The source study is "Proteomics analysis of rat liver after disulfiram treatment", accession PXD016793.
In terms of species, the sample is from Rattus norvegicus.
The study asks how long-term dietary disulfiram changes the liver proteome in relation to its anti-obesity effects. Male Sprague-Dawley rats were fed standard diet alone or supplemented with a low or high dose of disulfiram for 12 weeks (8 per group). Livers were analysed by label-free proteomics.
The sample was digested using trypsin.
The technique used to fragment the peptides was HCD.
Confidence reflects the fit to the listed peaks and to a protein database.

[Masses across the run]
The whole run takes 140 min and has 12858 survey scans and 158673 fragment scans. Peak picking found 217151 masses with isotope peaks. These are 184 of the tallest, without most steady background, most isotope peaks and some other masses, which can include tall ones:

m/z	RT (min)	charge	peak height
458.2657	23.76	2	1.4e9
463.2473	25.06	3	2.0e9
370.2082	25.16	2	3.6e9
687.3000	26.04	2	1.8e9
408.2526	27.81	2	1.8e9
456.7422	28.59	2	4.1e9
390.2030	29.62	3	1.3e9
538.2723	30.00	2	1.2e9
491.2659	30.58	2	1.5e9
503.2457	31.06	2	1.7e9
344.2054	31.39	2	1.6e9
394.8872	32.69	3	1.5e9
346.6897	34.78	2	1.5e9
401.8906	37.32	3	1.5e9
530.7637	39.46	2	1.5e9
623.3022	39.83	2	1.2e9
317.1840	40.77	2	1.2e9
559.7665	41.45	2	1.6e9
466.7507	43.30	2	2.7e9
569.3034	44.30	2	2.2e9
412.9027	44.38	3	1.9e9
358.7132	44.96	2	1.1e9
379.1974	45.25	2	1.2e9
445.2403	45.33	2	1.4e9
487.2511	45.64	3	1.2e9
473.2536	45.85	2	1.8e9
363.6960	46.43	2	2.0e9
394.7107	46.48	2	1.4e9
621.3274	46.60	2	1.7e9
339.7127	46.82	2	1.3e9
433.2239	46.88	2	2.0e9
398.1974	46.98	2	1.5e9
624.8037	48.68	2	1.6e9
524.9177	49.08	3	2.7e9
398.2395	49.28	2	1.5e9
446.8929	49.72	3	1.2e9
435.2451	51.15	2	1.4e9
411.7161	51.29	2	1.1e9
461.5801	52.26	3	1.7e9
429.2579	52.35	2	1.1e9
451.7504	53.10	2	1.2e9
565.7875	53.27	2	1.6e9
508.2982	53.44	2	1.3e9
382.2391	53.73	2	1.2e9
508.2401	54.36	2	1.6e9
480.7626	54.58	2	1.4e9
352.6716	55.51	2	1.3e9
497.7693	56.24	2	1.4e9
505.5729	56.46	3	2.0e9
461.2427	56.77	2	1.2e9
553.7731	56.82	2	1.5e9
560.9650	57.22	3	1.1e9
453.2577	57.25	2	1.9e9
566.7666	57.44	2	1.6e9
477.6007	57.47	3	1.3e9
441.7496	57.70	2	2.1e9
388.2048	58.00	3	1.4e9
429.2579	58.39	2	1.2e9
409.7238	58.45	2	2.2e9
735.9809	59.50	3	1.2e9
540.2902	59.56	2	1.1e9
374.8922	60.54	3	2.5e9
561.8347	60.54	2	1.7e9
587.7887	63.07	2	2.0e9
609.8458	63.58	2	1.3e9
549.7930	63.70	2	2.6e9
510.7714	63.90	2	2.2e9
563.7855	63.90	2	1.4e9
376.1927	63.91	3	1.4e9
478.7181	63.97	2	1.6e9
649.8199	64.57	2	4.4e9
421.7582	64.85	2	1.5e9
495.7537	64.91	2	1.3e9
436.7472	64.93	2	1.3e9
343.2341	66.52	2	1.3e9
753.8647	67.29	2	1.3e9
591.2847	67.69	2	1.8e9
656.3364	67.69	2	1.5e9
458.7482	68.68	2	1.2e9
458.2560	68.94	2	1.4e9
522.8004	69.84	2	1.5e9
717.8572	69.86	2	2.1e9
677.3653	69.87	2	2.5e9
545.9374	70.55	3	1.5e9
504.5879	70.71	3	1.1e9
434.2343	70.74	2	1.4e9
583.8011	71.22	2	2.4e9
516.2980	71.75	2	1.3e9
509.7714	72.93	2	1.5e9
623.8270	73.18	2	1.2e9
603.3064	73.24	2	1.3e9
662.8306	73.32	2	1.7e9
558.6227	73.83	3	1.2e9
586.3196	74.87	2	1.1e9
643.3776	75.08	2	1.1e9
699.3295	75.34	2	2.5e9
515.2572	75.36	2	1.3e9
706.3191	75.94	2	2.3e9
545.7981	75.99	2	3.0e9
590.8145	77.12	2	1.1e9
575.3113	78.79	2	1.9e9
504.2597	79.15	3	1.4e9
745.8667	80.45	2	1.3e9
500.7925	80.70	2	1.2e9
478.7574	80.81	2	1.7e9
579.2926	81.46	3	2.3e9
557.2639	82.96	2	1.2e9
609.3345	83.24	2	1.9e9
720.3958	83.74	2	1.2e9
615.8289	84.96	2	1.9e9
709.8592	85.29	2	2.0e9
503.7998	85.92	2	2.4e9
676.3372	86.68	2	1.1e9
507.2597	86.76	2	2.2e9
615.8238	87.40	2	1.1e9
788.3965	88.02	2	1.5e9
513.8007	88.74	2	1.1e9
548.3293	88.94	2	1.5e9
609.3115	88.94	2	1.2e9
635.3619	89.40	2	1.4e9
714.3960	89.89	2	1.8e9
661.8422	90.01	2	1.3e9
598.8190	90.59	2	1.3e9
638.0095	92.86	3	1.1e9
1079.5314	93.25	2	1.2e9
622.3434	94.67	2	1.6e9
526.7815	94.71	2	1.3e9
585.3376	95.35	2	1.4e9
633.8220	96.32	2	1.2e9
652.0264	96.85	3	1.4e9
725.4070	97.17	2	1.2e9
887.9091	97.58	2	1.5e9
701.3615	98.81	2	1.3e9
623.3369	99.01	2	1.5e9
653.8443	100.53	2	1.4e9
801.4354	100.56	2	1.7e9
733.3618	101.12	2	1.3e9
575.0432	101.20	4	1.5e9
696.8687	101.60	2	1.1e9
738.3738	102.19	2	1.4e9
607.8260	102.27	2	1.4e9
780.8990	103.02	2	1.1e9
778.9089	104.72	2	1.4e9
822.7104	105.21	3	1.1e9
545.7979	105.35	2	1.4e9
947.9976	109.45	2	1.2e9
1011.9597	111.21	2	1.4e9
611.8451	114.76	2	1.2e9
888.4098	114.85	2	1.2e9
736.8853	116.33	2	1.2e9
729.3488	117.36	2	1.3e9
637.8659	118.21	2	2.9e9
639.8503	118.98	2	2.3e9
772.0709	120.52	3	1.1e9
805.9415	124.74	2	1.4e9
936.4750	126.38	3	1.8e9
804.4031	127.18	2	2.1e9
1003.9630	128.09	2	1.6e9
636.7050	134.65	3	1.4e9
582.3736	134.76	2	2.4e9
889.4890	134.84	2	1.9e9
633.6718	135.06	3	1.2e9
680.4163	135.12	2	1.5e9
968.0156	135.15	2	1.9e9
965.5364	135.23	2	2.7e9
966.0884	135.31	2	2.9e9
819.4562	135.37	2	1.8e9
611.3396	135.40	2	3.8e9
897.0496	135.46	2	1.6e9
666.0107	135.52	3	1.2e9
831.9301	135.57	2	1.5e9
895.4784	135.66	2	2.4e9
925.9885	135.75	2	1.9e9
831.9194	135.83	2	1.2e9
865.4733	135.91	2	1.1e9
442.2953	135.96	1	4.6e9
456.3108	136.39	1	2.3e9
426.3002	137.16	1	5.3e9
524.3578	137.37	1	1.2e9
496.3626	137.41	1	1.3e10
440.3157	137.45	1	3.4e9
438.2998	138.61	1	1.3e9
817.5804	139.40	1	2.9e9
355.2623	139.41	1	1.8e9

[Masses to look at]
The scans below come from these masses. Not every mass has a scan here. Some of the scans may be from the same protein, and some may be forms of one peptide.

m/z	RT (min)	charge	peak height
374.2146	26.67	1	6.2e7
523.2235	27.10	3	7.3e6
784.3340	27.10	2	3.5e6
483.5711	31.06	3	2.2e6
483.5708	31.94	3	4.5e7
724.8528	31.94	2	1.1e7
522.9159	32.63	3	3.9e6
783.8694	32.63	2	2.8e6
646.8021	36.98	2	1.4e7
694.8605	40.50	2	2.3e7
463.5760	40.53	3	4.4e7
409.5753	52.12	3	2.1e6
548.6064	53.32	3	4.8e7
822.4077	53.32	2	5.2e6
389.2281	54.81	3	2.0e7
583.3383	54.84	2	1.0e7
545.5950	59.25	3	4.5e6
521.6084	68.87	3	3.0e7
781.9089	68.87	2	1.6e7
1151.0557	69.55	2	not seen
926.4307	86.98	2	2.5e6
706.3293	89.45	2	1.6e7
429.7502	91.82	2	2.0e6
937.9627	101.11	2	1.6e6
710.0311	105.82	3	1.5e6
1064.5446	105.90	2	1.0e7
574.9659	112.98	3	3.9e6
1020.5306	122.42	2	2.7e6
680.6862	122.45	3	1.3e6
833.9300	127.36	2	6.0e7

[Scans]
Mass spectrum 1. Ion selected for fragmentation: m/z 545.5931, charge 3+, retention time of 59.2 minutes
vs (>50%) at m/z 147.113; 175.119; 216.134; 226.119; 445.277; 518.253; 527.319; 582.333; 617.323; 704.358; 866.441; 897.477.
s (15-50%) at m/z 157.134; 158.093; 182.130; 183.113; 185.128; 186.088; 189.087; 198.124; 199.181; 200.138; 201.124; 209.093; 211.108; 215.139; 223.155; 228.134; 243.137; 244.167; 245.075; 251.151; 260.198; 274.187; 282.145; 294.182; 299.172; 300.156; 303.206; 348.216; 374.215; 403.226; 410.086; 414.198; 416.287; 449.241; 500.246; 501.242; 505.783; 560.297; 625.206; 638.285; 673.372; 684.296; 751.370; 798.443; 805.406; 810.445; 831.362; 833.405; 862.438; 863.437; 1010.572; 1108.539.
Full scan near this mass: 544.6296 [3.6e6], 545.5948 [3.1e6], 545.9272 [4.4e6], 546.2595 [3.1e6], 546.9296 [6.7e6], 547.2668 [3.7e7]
First choice: SKC(triox)EELSDLHGQLK (probable, 85%)
Protein: Ribosome-binding protein 1 (Rrbp1, F1M853)
Explained peaks: 147.11 -> y1; 445.28 -> y4; 216.13 -> b2; 897.48 -> y8; 582.33 -> y5; 198.12 -> b2-H2O; 410.09 -> internal C(triox)EE; 449.24 -> y8²⁺; 625.21 -> b5; 260.20 -> y2; 810.45 -> y7; 299.17 -> internal GQL; 1010.57 -> y9; 348.22 -> y6²⁺; 505.78 -> y9²⁺

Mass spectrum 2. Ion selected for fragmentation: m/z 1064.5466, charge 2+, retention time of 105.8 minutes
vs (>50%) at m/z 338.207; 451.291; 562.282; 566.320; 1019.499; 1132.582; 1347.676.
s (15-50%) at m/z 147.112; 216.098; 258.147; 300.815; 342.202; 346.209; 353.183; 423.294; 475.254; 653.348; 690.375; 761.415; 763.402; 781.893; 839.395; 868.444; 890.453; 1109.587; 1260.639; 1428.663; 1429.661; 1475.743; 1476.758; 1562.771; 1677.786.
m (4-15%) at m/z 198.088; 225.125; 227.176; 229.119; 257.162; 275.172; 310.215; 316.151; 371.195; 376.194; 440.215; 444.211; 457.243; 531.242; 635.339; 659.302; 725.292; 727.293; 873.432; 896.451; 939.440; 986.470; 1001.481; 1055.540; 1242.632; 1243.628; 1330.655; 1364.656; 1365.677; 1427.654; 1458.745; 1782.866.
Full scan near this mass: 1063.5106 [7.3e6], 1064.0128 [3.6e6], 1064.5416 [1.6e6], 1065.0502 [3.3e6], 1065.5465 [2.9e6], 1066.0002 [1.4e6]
First choice: (pyro)-QLLLDSQSQLEEAKSEAQK (confident, 99%)
Protein: Ribosome-binding protein 1 (Rrbp1, F1M853)
Explained peaks: 338.21 -> b3; 1347.68 -> y12; 562.28 -> y5; 1019.50 -> y9; 1132.58 -> y10; 566.32 -> b5; 451.29 -> b4; 890.45 -> y8; 761.42 -> y7; 342.20 -> internal LLD; 346.21 -> y3; 1677.79 -> y15; 1260.64 -> y11; 690.38 -> y6; 216.10 -> internal SQ; 1562.77 -> y14; 423.29 -> a4; 653.35 -> b6; 147.11 -> y1; 1109.59 -> b10; 868.44 -> b8; 839.40 -> y15²⁺; 1476.76 -> y13 M+1; 475.25 -> y4; 353.18 -> internal QLE-H2O; 763.40 -> b7-H2O; 781.89 -> y14²⁺; 1475.74 -> y13; 258.15 -> y2-NH3; 1055.54 -> p-H2O²⁺; 310.22 -> a3; 635.34 -> b6-H2O; 371.20 -> internal QLE; 316.15 -> internal LDS; 275.17 -> y2; 257.16 -> y2-H2O; 1001.48 -> y9-H2O; 444.21 -> internal LDSQ; 1330.66 -> y12-NH3; 198.09 -> internal SQ-H2O; 873.43 -> y8-NH3; 1243.63 -> y11-NH3; 227.18 -> internal LL; 229.12 -> internal LD; 1782.87 -> b16; 1242.63 -> y11-H2O; 457.24 -> y4-H2O; 225.13 -> b2

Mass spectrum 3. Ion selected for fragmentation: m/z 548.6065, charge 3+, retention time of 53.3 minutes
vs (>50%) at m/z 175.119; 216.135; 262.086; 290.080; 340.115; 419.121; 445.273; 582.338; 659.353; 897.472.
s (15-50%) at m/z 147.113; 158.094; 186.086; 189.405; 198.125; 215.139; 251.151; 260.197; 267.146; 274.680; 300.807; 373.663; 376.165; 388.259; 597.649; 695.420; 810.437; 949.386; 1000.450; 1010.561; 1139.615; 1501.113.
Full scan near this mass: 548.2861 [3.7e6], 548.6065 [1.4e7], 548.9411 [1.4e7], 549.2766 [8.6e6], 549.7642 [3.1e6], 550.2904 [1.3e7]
Relative to scan 1, this peptide measures about 9.04 Da heavier. The peaks in common include scan 1's b2, y1, y2, y4, y5, y7, y8 and y9.
First choice: SKC(cam)EELSDLHGQLK (confident, 99%)
Protein: Ribosome-binding protein 1 (Rrbp1, F1M853)
Explained peaks: 445.27 -> y4; 897.47 -> y8; 216.14 -> b2; 419.12 -> internal C(cam)EE; 582.34 -> y5; 290.08 -> internal C(cam)E; 262.09 -> internal C(cam)E-CO; 147.11 -> y1; 260.20 -> y2; 1010.56 -> y9; 198.13 -> b2-H2O; 949.39 -> b8; 376.17 -> b3; 810.44 -> y7; 695.42 -> y6; 1139.62 -> y10; 251.15 -> internal LH; 388.26 -> y3; 158.09 -> internal GQ-CO; 186.09 -> internal GQ

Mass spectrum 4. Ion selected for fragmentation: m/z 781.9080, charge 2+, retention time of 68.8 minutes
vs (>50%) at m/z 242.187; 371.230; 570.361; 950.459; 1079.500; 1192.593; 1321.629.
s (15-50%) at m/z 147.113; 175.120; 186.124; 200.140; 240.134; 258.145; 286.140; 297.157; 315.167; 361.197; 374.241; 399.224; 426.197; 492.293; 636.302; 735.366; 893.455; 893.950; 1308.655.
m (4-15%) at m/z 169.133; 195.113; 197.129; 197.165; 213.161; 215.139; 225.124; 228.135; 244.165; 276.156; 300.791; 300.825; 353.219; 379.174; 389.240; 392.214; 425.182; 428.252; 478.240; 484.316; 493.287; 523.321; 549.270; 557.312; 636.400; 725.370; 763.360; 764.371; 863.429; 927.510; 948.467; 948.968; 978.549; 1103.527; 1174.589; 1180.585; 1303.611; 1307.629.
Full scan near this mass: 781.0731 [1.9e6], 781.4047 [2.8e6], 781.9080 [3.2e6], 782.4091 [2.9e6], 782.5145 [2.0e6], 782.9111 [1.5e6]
First choice: LKELESQVSC(cam)LEK (confident, 99%)
Protein: Ribosome-binding protein 1 (Rrbp1, F1M853)
Explained peaks: 1321.63 -> y11; 1079.50 -> y9; 1192.59 -> y10; 950.46 -> y8; 371.23 -> b3; 242.19 -> b2; 636.30 -> y5; 735.37 -> y6; 315.17 -> internal SQV; 147.11 -> y1; 297.16 -> internal SQV-H2O; 258.15 -> y2-H2O; 200.14 -> internal QV-CO; 863.43 -> y7; 276.16 -> y2; 549.27 -> y4; 228.14 -> internal QV; 484.32 -> b4; 353.22 -> b3-H2O; 725.37 -> y12²⁺; 389.24 -> y3; 1303.61 -> y11-H2O; 927.51 -> b8; 1174.59 -> b10

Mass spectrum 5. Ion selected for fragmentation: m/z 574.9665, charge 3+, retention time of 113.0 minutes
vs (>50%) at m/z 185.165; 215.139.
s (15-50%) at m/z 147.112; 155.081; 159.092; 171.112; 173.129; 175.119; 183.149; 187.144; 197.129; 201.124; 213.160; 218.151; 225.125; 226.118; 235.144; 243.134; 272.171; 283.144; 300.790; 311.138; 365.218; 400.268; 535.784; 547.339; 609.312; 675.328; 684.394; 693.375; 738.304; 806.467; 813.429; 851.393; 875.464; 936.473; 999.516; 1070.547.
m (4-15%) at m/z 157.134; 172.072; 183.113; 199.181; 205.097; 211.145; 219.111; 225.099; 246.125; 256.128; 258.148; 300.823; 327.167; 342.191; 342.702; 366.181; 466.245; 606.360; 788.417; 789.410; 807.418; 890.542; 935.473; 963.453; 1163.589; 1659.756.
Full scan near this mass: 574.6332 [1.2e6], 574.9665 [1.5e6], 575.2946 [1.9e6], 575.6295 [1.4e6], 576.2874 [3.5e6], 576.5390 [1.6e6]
First choice: ELVYFAWEHFKPR via the M+1 peak (confident, 99%)
Protein: Opioid growth factor receptor (Ogfr, Q9QXY4)
Explained peaks: 215.14 -> a2; 243.13 -> b2; 175.12 -> y1; 999.52 -> y7; 547.34 -> y4; 272.17 -> y2; 1070.55 -> y8; 813.43 -> y6; 609.31 -> y9²⁺; 159.09 -> Imm-W; 400.27 -> y3; 225.13 -> b2-H2O; 535.78 -> y8²⁺; 684.39 -> y5; 788.42 -> y12-NH3²⁺; 342.70 -> y5²⁺

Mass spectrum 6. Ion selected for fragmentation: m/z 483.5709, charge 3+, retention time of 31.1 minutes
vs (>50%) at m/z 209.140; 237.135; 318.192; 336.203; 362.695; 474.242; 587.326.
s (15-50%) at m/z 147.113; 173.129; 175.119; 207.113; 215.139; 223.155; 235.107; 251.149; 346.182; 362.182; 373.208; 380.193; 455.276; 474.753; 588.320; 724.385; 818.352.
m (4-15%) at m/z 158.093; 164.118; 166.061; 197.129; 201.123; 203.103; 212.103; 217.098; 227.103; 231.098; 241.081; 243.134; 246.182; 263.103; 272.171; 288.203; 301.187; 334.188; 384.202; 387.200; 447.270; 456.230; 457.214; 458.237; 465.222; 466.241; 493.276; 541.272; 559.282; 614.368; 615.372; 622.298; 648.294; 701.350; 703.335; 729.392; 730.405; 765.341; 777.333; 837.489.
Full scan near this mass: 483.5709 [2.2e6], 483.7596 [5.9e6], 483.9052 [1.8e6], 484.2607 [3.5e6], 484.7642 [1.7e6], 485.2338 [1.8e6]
First choice: RTEATLEDEQTR (likely, 75%)
Protein: Ribosome-binding protein 1 (Rrbp1, F1M853), if the peptide is right
Explained peaks: 175.12 -> y1; 648.29 -> y5; 559.28 -> b5; 777.33 -> y6; 541.27 -> b5-H2O; 158.09 -> y1-NH3; 458.24 -> b4; 387.20 -> b3

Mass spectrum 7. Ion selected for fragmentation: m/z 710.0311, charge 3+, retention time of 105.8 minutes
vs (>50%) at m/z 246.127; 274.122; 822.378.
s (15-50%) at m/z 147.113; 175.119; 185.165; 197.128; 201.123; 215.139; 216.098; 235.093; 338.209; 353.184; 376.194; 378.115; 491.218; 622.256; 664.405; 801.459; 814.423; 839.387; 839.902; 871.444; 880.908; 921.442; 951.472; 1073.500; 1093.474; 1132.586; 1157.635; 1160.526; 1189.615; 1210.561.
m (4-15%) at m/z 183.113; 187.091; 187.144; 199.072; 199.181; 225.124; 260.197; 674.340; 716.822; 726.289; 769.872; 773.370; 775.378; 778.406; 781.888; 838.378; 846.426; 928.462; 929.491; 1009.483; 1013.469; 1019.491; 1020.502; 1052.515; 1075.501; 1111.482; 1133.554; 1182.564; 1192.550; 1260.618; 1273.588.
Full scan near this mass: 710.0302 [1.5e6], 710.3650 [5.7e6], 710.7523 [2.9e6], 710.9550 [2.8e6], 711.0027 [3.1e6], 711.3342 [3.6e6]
The same neutral mass as scan 2, in a different charge state and at about the same time. The peaks in common include scan 2's b2, b3, y1, y9, y10, y11, y14²⁺ and y15²⁺.
First choice: (pyro)-QLLLDSQSQLEEAKSEAQK (probable, 95%)
Protein: Ribosome-binding protein 1 (Rrbp1, F1M853)
Explained peaks: 147.11 -> y1; 839.39 -> y15²⁺; 197.13 -> a2; 1132.59 -> y10; 338.21 -> b3; 773.37 -> y14-NH3²⁺; 225.12 -> b2; 1020.50 -> y9 M+1; 781.89 -> y14²⁺; 1019.49 -> y9; 674.34 -> y12²⁺; 1260.62 -> y11; 775.38 -> b14-NH3²⁺

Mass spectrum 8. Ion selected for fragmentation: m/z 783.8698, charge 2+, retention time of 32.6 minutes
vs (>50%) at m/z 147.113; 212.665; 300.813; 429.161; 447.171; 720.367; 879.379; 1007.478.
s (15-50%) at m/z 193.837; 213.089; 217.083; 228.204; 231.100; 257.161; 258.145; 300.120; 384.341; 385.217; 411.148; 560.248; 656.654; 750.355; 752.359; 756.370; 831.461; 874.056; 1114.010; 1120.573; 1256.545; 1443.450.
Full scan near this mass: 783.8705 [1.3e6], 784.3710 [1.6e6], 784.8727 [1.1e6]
First choice: ETSELKEAM(ox)EQQK (confident, 99%)
Protein: Ribosome-binding protein 1 (Rrbp1, F1M853)
Explained peaks: 879.38 -> y7; 1007.48 -> y8; 447.17 -> b4; 429.16 -> b4-H2O; 147.11 -> y1; 213.09 -> b2-H2O; 1120.57 -> y9; 231.10 -> b2; 258.15 -> y2-NH3; 217.08 -> internal SE; 257.16 -> y2-H2O; 750.36 -> y6; 560.25 -> b5; 385.22 -> y3-H2O; 300.12 -> b3-H2O

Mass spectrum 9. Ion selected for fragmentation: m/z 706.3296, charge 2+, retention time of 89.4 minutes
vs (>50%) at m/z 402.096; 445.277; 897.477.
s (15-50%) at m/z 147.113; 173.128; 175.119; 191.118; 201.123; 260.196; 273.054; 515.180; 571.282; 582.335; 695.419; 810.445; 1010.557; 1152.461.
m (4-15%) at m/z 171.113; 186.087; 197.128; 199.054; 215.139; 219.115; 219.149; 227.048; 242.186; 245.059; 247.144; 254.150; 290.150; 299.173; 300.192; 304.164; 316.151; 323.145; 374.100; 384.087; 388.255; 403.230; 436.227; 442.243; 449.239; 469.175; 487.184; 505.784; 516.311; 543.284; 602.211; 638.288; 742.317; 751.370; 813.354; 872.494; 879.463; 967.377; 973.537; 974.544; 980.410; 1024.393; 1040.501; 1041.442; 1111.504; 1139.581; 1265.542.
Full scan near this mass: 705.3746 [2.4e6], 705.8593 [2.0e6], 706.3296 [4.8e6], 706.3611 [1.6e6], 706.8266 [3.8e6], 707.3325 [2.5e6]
Compared with scan 3, the neutral mass is about 232.15 Da lighter. Recurring here: that scan's y2, y3, y4, y5, y6, y7, y8 and y9.
First choice: C(pyrocam)EELSDLHGQLK (likely, 75%)
Protein: Ribosome-binding protein 1 (Rrbp1, F1M853), if the peptide is right
Explained peaks: 897.48 -> y8; 402.10 -> b3; 445.28 -> y4; 273.05 -> b2; 582.34 -> y5; 810.45 -> y7; 201.12 -> internal LS; 147.11 -> y1; 695.42 -> y6; 173.13 -> internal LS-CO; 515.18 -> b4; 260.20 -> y2; 1152.46 -> b10; 1010.56 -> y9; 384.09 -> b3-H2O; 505.78 -> y9²⁺; 186.09 -> internal GQ; 967.38 -> b8; 602.21 -> b5; 316.15 -> internal LSD; 1265.54 -> b11; 487.18 -> a4; 374.10 -> a3; 449.24 -> y8²⁺; 436.23 -> internal LHGQ; 388.26 -> y3; 879.46 -> y8-H2O; 245.06 -> a2; 1024.39 -> b9; 299.17 -> internal GQL; 242.19 -> y2-H2O; 323.15 -> internal HGQ

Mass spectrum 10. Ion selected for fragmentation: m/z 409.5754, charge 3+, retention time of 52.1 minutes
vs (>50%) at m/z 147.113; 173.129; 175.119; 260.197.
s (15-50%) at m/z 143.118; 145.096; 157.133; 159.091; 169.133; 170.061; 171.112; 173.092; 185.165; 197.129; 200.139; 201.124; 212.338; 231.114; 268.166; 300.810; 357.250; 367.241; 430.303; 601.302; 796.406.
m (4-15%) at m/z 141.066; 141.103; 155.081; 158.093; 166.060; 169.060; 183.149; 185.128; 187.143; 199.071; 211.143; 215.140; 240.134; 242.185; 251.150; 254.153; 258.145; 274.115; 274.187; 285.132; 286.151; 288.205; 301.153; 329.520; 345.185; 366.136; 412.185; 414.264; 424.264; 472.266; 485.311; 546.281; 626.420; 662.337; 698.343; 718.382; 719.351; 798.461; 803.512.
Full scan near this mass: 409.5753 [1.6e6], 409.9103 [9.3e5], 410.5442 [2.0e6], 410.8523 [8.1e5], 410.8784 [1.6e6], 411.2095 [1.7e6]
First choice: ATQKGDPVAVLK (confident, 99%)
Protein: Ribosome-binding protein 1 (Rrbp1, F1M853)
Explained peaks: 147.11 -> y1; 260.20 -> y2; 430.30 -> y4; 601.30 -> b6; 268.17 -> internal PVA; 173.09 -> b2; 145.10 -> a2; 698.34 -> b7; 626.42 -> y6; 155.08 -> b2-H2O; 301.15 -> b3; 798.46 -> y8; 242.19 -> y2-H2O

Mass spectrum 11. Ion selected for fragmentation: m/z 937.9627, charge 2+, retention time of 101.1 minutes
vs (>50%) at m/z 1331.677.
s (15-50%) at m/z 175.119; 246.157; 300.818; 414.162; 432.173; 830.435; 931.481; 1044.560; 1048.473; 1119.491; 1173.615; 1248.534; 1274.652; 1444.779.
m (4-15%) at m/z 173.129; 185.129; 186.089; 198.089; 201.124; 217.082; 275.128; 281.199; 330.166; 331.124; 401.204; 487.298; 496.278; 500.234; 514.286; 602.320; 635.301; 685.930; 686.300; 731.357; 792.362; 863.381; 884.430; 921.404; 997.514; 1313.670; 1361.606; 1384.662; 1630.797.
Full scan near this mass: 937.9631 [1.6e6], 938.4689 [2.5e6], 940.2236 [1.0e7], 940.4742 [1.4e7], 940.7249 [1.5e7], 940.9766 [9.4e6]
First choice: SIEALLEAGQAQ(deam)DSQASR (possible, 50%) or SIEALLEAGQAQDSQ(deam)ASR (possible, 45%)
Protein: Ribosome-binding protein 1 (Rrbp1, F1M853)
Explained peaks, assuming the first: 175.12 -> y1; 1048.47 -> y10; 1248.53 -> y12; 1119.49 -> y11; 330.17 -> b3; 173.13 -> a2; 401.20 -> b4; 201.12 -> b2; 1361.61 -> y13; 331.12 -> internal DSQ; 863.38 -> y8; 496.28 -> b5-H2O; 514.29 -> b5; 792.36 -> y7

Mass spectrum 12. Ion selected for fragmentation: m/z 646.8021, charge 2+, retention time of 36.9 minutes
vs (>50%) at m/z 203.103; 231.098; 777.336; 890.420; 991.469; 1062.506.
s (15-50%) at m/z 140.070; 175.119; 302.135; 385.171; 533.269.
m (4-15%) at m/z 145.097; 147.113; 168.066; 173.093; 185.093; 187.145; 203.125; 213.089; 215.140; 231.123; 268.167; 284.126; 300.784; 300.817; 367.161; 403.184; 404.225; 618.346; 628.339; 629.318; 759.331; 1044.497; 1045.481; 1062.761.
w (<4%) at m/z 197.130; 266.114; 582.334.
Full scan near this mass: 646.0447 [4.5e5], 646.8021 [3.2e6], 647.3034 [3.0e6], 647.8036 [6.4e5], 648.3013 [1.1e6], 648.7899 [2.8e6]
First choice: TEATLEDEQTR (confident, 99%)
Protein: Ribosome-binding protein 1 (Rrbp1, F1M853)
Explained peaks: 231.10 -> b2; 203.10 -> a2; 1062.51 -> y9; 777.34 -> y6; 890.42 -> y7; 991.47 -> y8; 302.14 -> b3; 533.27 -> y4; 175.12 -> y1; 385.17 -> b4-H2O; 284.13 -> b3-H2O; 403.18 -> b4; 187.15 -> internal TL-CO; 759.33 -> y6-H2O; 1044.50 -> y9-H2O; 173.09 -> internal AT; 213.09 -> b2-H2O; 215.14 -> internal TL; 1045.48 -> y9-NH3; 404.23 -> y3; 145.10 -> internal AT-CO; 197.13 -> internal TL-H2O

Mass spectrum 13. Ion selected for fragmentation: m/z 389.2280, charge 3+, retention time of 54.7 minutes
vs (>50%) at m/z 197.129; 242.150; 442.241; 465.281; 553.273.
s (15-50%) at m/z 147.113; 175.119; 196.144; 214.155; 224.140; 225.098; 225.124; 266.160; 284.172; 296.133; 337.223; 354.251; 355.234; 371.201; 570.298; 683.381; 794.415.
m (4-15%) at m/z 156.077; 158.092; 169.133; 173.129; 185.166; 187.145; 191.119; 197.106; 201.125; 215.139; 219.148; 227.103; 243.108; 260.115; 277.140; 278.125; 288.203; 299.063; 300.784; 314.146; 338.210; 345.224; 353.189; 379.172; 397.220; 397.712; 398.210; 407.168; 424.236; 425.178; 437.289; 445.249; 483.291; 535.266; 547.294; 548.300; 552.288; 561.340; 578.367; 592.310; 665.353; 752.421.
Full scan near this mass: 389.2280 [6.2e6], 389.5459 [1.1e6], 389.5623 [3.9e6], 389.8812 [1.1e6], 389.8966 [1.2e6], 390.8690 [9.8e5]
First choice: QILQLQASHK (confident, 99%)
Protein: Ribosome-binding protein 1 (Rrbp1, F1M853)
Explained peaks: 242.15 -> b2; 442.24 -> y4; 465.28 -> b4-H2O; 553.27 -> y5-NH3; 214.16 -> a2; 683.38 -> y6; 371.20 -> y3; 284.17 -> y2; 337.22 -> b3-H2O; 224.14 -> b2-H2O; 147.11 -> y1; 570.30 -> y5; 225.12 -> b2-NH3; 794.42 -> y7-NH3; 225.10 -> internal SH; 266.16 -> y2-H2O; 296.13 -> internal ASH; 355.23 -> b3; 338.21 -> b3-NH3; 552.29 -> y5-H2O; 483.29 -> b4; 578.37 -> b5-H2O; 278.13 -> internal ASH-H2O; 277.14 -> y5-NH3²⁺; 353.19 -> y3-H2O; 397.22 -> y7-H2O²⁺; 397.71 -> y7-NH3²⁺

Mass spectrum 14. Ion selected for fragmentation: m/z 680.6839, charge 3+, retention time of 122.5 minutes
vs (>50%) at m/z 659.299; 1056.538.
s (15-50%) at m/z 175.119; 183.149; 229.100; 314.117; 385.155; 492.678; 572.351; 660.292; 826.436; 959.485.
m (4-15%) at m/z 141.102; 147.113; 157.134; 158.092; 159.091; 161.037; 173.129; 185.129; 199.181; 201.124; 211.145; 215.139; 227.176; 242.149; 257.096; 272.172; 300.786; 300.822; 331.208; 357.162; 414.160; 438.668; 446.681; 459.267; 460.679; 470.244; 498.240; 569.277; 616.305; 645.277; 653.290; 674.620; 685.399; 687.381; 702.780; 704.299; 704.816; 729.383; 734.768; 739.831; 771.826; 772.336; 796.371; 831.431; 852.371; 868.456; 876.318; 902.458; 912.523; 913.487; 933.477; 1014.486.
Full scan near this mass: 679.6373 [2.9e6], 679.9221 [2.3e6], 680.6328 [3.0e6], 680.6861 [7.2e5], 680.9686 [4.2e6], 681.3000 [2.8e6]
First choice: IALNLEEC(cam)ALSPISQEPR (probable, 90%)
Protein: Opioid growth factor receptor (Ogfr, Q9QXY4)
Explained peaks: 175.12 -> y1; 826.44 -> y7; 913.49 -> y8; 185.13 -> b2; 616.31 -> y5; 272.17 -> y2; 157.13 -> a2; 158.09 -> y1-NH3; 729.38 -> y6; 1014.49 -> b9

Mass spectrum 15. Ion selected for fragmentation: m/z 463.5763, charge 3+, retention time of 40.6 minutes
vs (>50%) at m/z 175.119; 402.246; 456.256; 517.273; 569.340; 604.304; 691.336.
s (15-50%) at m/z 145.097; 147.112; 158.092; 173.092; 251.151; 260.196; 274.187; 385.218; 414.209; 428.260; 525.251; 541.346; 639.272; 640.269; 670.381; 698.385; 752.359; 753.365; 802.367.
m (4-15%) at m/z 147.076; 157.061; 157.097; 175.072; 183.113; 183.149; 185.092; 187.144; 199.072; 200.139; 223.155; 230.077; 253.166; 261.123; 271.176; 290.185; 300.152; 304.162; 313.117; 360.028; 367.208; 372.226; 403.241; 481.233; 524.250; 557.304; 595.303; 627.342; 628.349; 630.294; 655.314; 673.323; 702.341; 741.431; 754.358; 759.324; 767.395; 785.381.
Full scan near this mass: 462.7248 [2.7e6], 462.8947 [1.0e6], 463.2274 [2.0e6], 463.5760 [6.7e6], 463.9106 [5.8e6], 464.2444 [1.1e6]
First choice: LRGELESSDQVR (confident, 99%)
Protein: Ribosome-binding protein 1 (Rrbp1, F1M853)
Explained peaks: 456.26 -> b4; 691.34 -> y6; 569.34 -> b5; 402.25 -> y3; 175.12 -> y1; 517.27 -> y4; 604.30 -> y5; 698.39 -> b6; 274.19 -> y2; 541.35 -> a5; 428.26 -> a4; 802.37 -> y7-H2O; 158.09 -> y1-NH3; 385.22 -> y3-NH3; 175.07 -> internal SS; 147.08 -> internal SS-CO; 253.17 -> b2-NH3; 673.32 -> y6-H2O; 157.06 -> internal SS-H2O

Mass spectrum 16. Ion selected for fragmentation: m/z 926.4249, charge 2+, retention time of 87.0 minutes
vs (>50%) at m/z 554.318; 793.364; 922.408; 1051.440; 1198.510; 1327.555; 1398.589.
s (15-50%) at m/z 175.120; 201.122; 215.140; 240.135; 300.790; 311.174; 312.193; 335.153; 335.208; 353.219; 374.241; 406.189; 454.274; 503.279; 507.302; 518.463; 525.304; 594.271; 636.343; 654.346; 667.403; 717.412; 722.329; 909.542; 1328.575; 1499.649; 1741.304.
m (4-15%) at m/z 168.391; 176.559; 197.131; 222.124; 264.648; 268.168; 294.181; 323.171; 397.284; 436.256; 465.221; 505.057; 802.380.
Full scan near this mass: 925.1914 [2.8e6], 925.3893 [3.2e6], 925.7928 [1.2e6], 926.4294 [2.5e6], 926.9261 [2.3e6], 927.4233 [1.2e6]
First choice: (pyro)-QKLTAEFEEAQSTAC(cam)R (probable, 90%)
Protein: Ribosome-binding protein 1 (Rrbp1, F1M853)
Explained peaks: 1198.51 -> y10; 1327.56 -> y11; 1398.59 -> y12; 1051.44 -> y9; 922.41 -> y8; 793.36 -> y7; 240.14 -> b2; 335.21 -> b3-H2O; 594.27 -> y5; 175.12 -> y1; 353.22 -> b3; 1499.65 -> y13; 722.33 -> y6; 525.30 -> b5; 454.27 -> b4; 406.19 -> y3; 507.30 -> b5-H2O; 654.35 -> b6; 215.14 -> internal LT; 335.15 -> y2; 636.34 -> b6-H2O; 436.26 -> b4-H2O; 197.13 -> internal LT-H2O; 222.12 -> b2-H2O

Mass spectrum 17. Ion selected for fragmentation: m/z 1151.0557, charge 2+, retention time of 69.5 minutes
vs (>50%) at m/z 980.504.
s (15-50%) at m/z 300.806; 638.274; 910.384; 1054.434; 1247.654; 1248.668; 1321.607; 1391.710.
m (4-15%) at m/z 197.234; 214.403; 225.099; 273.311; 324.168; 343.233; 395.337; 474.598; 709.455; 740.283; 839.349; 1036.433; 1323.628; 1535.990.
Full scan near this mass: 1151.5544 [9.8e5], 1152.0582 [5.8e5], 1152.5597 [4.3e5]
First choice: SHVEDGDVAGSPAVPPAEQDPVK (probable, 90%)
Protein: Ribosome-binding protein 1 (Rrbp1, F1M853)
Explained peaks: 980.50 -> y9; 1321.61 -> b14; 1248.67 -> y12 M+1; 1391.71 -> y14; 910.38 -> b9; 1054.43 -> b11; 1247.65 -> y12; 638.27 -> internal PPAEQD; 225.10 -> b2; 740.28 -> b7; 324.17 -> b3; 839.35 -> b8; 1036.43 -> b11-H2O; 343.23 -> y3

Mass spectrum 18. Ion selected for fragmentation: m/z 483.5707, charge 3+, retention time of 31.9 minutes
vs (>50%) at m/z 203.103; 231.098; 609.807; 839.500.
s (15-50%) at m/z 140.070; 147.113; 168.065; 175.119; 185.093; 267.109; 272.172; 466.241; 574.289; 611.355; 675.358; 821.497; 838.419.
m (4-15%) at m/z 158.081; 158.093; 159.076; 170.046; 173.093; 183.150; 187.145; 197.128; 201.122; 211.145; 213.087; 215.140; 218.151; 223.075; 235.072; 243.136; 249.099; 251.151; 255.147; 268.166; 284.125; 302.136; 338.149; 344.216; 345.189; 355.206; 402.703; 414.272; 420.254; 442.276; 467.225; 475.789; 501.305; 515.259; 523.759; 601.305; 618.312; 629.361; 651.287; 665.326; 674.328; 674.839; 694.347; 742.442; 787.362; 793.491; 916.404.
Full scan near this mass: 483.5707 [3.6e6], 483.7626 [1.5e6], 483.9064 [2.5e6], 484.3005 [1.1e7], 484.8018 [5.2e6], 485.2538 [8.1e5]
Relative to scan 12, the neutral mass is about 156.10 Da heavier. Recurring here: scan 12's b2, b3 and y1.
First choice: TEATLEDEQTRR (confident, 99%)
Protein: Ribosome-binding protein 1 (Rrbp1, F1M853)
Explained peaks: 203.10 -> a2; 609.81 -> y10²⁺; 231.10 -> b2; 175.12 -> y1; 574.29 -> y9²⁺; 345.19 -> y5²⁺; 187.15 -> internal TL-CO; 916.40 -> y7-NH3; 402.70 -> y6²⁺; 215.14 -> internal TL; 523.76 -> y8²⁺; 173.09 -> internal AT; 674.33 -> y11²⁺; 787.36 -> y6-NH3; 284.13 -> b3-H2O; 665.33 -> y11-H2O²⁺; 302.14 -> b3; 515.26 -> y8-NH3²⁺; 467.23 -> y7²⁺; 243.14 -> internal LE; 197.13 -> internal TL-H2O; 213.09 -> b2-H2O; 158.09 -> y1-NH3
Further peaks fit a co-eluting peptide: KPIQSGPLK (2+), giving 147.11 -> y1; 414.27 -> y4; 501.31 -> y5; 611.36 -> b6; 629.36 -> y6; 742.44 -> y7; 839.50 -> y8

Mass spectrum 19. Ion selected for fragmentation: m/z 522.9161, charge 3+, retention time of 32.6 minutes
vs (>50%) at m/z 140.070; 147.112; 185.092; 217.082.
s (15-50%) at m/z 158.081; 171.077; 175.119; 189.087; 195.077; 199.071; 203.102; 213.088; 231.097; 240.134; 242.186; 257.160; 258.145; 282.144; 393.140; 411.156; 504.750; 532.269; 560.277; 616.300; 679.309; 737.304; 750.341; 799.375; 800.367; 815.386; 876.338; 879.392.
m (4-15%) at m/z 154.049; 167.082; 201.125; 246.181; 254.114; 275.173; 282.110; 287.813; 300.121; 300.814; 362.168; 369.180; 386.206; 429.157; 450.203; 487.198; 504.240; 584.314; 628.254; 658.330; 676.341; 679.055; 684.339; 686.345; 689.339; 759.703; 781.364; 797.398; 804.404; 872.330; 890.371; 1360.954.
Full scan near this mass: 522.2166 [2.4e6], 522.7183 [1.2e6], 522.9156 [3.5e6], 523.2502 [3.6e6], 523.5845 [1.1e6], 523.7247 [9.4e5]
The same neutral mass as scan 8, at another charge and at about the same time. Recurring here: that scan's b2, y1, y6 and y7.
First choice: ETSELKEAM(ox)EQQK (confident, 99%)
Protein: Ribosome-binding protein 1 (Rrbp1, F1M853)
Explained peaks: 147.11 -> y1; 879.39 -> y7; 750.34 -> y6; 213.09 -> b2-H2O; 258.15 -> y2-NH3; 532.27 -> y4; 203.10 -> a2; 616.30 -> y10-H2O²⁺; 799.38 -> b7-H2O; 815.39 -> y7-CH4SO; 257.16 -> y2-H2O; 679.31 -> y5; 231.10 -> b2; 800.37 -> b7-NH3; 300.12 -> b3-H2O; 686.35 -> y6-CH4SO; 504.24 -> y8²⁺; 429.16 -> b4-H2O; 275.17 -> y2; 386.21 -> y3-NH3

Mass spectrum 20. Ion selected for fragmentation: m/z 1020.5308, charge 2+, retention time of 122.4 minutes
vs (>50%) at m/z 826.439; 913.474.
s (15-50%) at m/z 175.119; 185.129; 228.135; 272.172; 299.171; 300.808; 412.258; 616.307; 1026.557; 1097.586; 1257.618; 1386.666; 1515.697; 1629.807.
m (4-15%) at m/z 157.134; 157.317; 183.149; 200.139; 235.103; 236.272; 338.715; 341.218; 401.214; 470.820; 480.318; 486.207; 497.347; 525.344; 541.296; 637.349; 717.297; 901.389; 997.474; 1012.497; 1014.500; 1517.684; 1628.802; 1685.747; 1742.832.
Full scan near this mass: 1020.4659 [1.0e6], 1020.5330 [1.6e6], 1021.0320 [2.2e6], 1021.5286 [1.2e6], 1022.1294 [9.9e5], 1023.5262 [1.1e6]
Same neutral mass as scan 14, at another charge and at about the same time. Recurring here: scan 14's b2, b9, y1, y2, y5, y7 and y8.
First choice: IALNLEEC(cam)ALSPISQEPR (confident, 99%)
Protein: Opioid growth factor receptor (Ogfr, Q9QXY4)
Explained peaks: 826.44 -> y7; 913.47 -> y8; 1515.70 -> y13; 272.17 -> y2; 1257.62 -> y11; 1026.56 -> y9; 1386.67 -> y12; 1097.59 -> y10; 412.26 -> b4; 185.13 -> b2; 616.31 -> y5; 228.14 -> internal LN; 175.12 -> y1; 299.17 -> internal ALN; 1629.81 -> y14 M+1; 1628.80 -> y14; 401.21 -> y3; 200.14 -> internal LN-CO; 157.13 -> a2; 1014.50 -> b9; 525.34 -> b5; 1742.83 -> y15; 341.22 -> internal LNL; 997.47 -> b9-NH3; 637.35 -> b6-NH3; 497.35 -> a5

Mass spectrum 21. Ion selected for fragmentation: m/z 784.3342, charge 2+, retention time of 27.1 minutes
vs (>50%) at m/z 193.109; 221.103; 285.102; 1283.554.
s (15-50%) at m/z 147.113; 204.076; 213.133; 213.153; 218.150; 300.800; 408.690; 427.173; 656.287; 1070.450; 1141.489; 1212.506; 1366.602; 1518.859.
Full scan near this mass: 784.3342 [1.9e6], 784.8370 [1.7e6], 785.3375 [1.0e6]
First choice: HM(ox)AAASAEC(cam)QNYAK (probable, 90%)
Protein: Ribosome-binding protein 1 (Rrbp1, F1M853)
Explained peaks: 285.10 -> b2; 1283.55 -> y12; 221.10 -> b2-CH4SO; 147.11 -> y1; 1366.60 -> y13-CH4SO; 1141.49 -> y10; 218.15 -> y2; 1070.45 -> y9; 427.17 -> b4; 656.29 -> b7

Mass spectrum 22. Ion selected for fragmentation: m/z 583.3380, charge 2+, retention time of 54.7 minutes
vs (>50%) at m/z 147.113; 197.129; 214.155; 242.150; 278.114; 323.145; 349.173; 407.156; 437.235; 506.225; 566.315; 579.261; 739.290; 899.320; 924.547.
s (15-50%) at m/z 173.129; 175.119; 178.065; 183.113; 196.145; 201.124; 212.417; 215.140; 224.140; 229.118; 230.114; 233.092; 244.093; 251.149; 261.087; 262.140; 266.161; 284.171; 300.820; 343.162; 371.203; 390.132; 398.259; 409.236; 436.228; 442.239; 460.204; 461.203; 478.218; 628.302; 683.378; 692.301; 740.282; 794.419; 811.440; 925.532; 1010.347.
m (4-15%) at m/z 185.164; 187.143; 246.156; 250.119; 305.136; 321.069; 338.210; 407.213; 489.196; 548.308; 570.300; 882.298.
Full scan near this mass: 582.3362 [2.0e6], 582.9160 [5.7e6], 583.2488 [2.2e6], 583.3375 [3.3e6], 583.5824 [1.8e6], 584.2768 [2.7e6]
Same neutral mass as scan 13, at another charge and at about the same time. Shared peaks include scan 13's b2, y1, y2, y3, y4, y5 and y6.
First choice: QILQLQASHK (confident, 99%)
Protein: Ribosome-binding protein 1 (Rrbp1, F1M853)
Explained peaks: 214.16 -> a2; 147.11 -> y1; 242.15 -> b2; 683.38 -> y6; 811.44 -> y7; 224.14 -> b2-H2O; 284.17 -> y2; 794.42 -> y7-NH3; 371.20 -> y3; 266.16 -> y2-H2O; 442.24 -> y4; 570.30 -> y5; 338.21 -> b3-NH3
Further peaks fit a co-eluting peptide: YNEVLTQC(cam)C(cam)TESDK (3+), giving 262.14 -> y2; 278.11 -> b2; 349.17 -> y3; 407.16 -> b3; 506.23 -> b4; 579.26 -> y5; 739.29 -> y6; 899.32 -> y7

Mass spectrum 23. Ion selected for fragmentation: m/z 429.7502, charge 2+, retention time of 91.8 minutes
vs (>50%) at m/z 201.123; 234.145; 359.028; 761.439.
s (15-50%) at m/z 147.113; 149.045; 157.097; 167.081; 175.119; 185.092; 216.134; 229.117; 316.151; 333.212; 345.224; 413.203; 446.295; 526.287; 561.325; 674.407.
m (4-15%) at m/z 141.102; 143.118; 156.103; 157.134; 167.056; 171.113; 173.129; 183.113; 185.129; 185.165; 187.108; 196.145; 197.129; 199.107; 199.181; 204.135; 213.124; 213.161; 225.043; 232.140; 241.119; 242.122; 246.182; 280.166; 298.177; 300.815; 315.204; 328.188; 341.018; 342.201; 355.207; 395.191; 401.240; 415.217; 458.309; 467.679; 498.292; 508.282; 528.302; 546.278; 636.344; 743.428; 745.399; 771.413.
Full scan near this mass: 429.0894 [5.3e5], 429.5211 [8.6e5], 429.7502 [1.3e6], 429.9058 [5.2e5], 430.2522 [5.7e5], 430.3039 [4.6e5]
First choice: PSLDIVSK (confident, 99%)
Protein: Ribosome-binding protein 1 (Rrbp1, F1M853)
Explained peaks: 761.44 -> y7; 234.15 -> y2; 201.12 -> internal SL; 413.20 -> b4; 157.10 -> a2; 147.11 -> y1; 316.15 -> internal SLD; 185.09 -> b2; 674.41 -> y6; 333.21 -> y3; 561.33 -> y5; 216.13 -> y2-H2O; 167.08 -> b2-H2O; 446.30 -> y4; 526.29 -> b5; 229.12 -> internal LD; 342.20 -> internal LDI; 173.13 -> internal SL-CO; 187.11 -> internal VS; 280.17 -> b3-H2O; 328.19 -> internal DIV; 185.17 -> internal IV-CO; 415.22 -> internal DIVS; 498.29 -> a5; 183.11 -> internal SL-H2O; 298.18 -> b3; 213.16 -> internal IV; 743.43 -> y7-H2O; 315.20 -> y3-H2O; 395.19 -> b4-H2O

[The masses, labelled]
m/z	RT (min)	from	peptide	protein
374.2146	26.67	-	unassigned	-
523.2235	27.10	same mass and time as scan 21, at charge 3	HM(ox)AAASAEC(cam)QNYAK	Rrbp1
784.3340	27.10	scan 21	HM(ox)AAASAEC(cam)QNYAK	Rrbp1
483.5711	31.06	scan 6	RTEATLEDEQTR (uncertain)	Rrbp1, if the peptide is right
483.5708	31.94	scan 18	TEATLEDEQTRR	Rrbp1
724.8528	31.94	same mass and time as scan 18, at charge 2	TEATLEDEQTRR	Rrbp1
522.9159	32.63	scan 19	ETSELKEAM(ox)EQQK	Rrbp1
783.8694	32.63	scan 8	ETSELKEAM(ox)EQQK	Rrbp1
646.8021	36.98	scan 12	TEATLEDEQTR	Rrbp1
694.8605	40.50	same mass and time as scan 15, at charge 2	LRGELESSDQVR	Rrbp1
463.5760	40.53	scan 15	LRGELESSDQVR	Rrbp1
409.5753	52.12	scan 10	ATQKGDPVAVLK	Rrbp1
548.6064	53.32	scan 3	SKC(cam)EELSDLHGQLK	Rrbp1
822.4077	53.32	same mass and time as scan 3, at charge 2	SKC(cam)EELSDLHGQLK	Rrbp1
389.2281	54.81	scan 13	QILQLQASHK	Rrbp1
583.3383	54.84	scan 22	QILQLQASHK	Rrbp1
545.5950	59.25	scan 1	SKC(triox)EELSDLHGQLK	Rrbp1
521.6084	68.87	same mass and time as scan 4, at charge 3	LKELESQVSC(cam)LEK	Rrbp1
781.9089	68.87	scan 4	LKELESQVSC(cam)LEK	Rrbp1
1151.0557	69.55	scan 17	SHVEDGDVAGSPAVPPAEQDPVK	Rrbp1
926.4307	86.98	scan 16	(pyro)-QKLTAEFEEAQSTAC(cam)R	Rrbp1
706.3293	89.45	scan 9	C(pyrocam)EELSDLHGQLK (uncertain)	Rrbp1, if the peptide is right
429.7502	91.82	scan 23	PSLDIVSK	Rrbp1
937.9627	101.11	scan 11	SIEALLEAGQAQ(deam)DSQASR (site uncertain)	Rrbp1
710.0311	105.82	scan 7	(pyro)-QLLLDSQSQLEEAKSEAQK	Rrbp1
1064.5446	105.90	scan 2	(pyro)-QLLLDSQSQLEEAKSEAQK	Rrbp1
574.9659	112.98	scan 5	ELVYFAWEHFKPR via the M+1 peak	Ogfr
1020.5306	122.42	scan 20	IALNLEEC(cam)ALSPISQEPR	Ogfr
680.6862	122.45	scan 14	IALNLEEC(cam)ALSPISQEPR	Ogfr
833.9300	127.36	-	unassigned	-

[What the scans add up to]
- Scans 1, 2, 3, 4, 7, 8, 10, 11, 12, 13, 15, 16, 17, 18, 19, 21, 22 and 23: 14 peptides of Ribosome-binding protein 1 (Rrbp1, F1M853). These scans cover residues 738-749, 915-924, 981-994, 1009-1026, 1036-1061, 1153-1160, 1231-1242, 1255-1268, 1275-1293, 1310-1332 and 1340-1367 of its 1453 residues. Scans 6 and 9 may belong here too.
- Scans 5, 14 and 20: 2 peptides of Opioid growth factor receptor (Ogfr, Q9QXY4). These scans cover residues 259-271 and 393-410 of its 580 residues.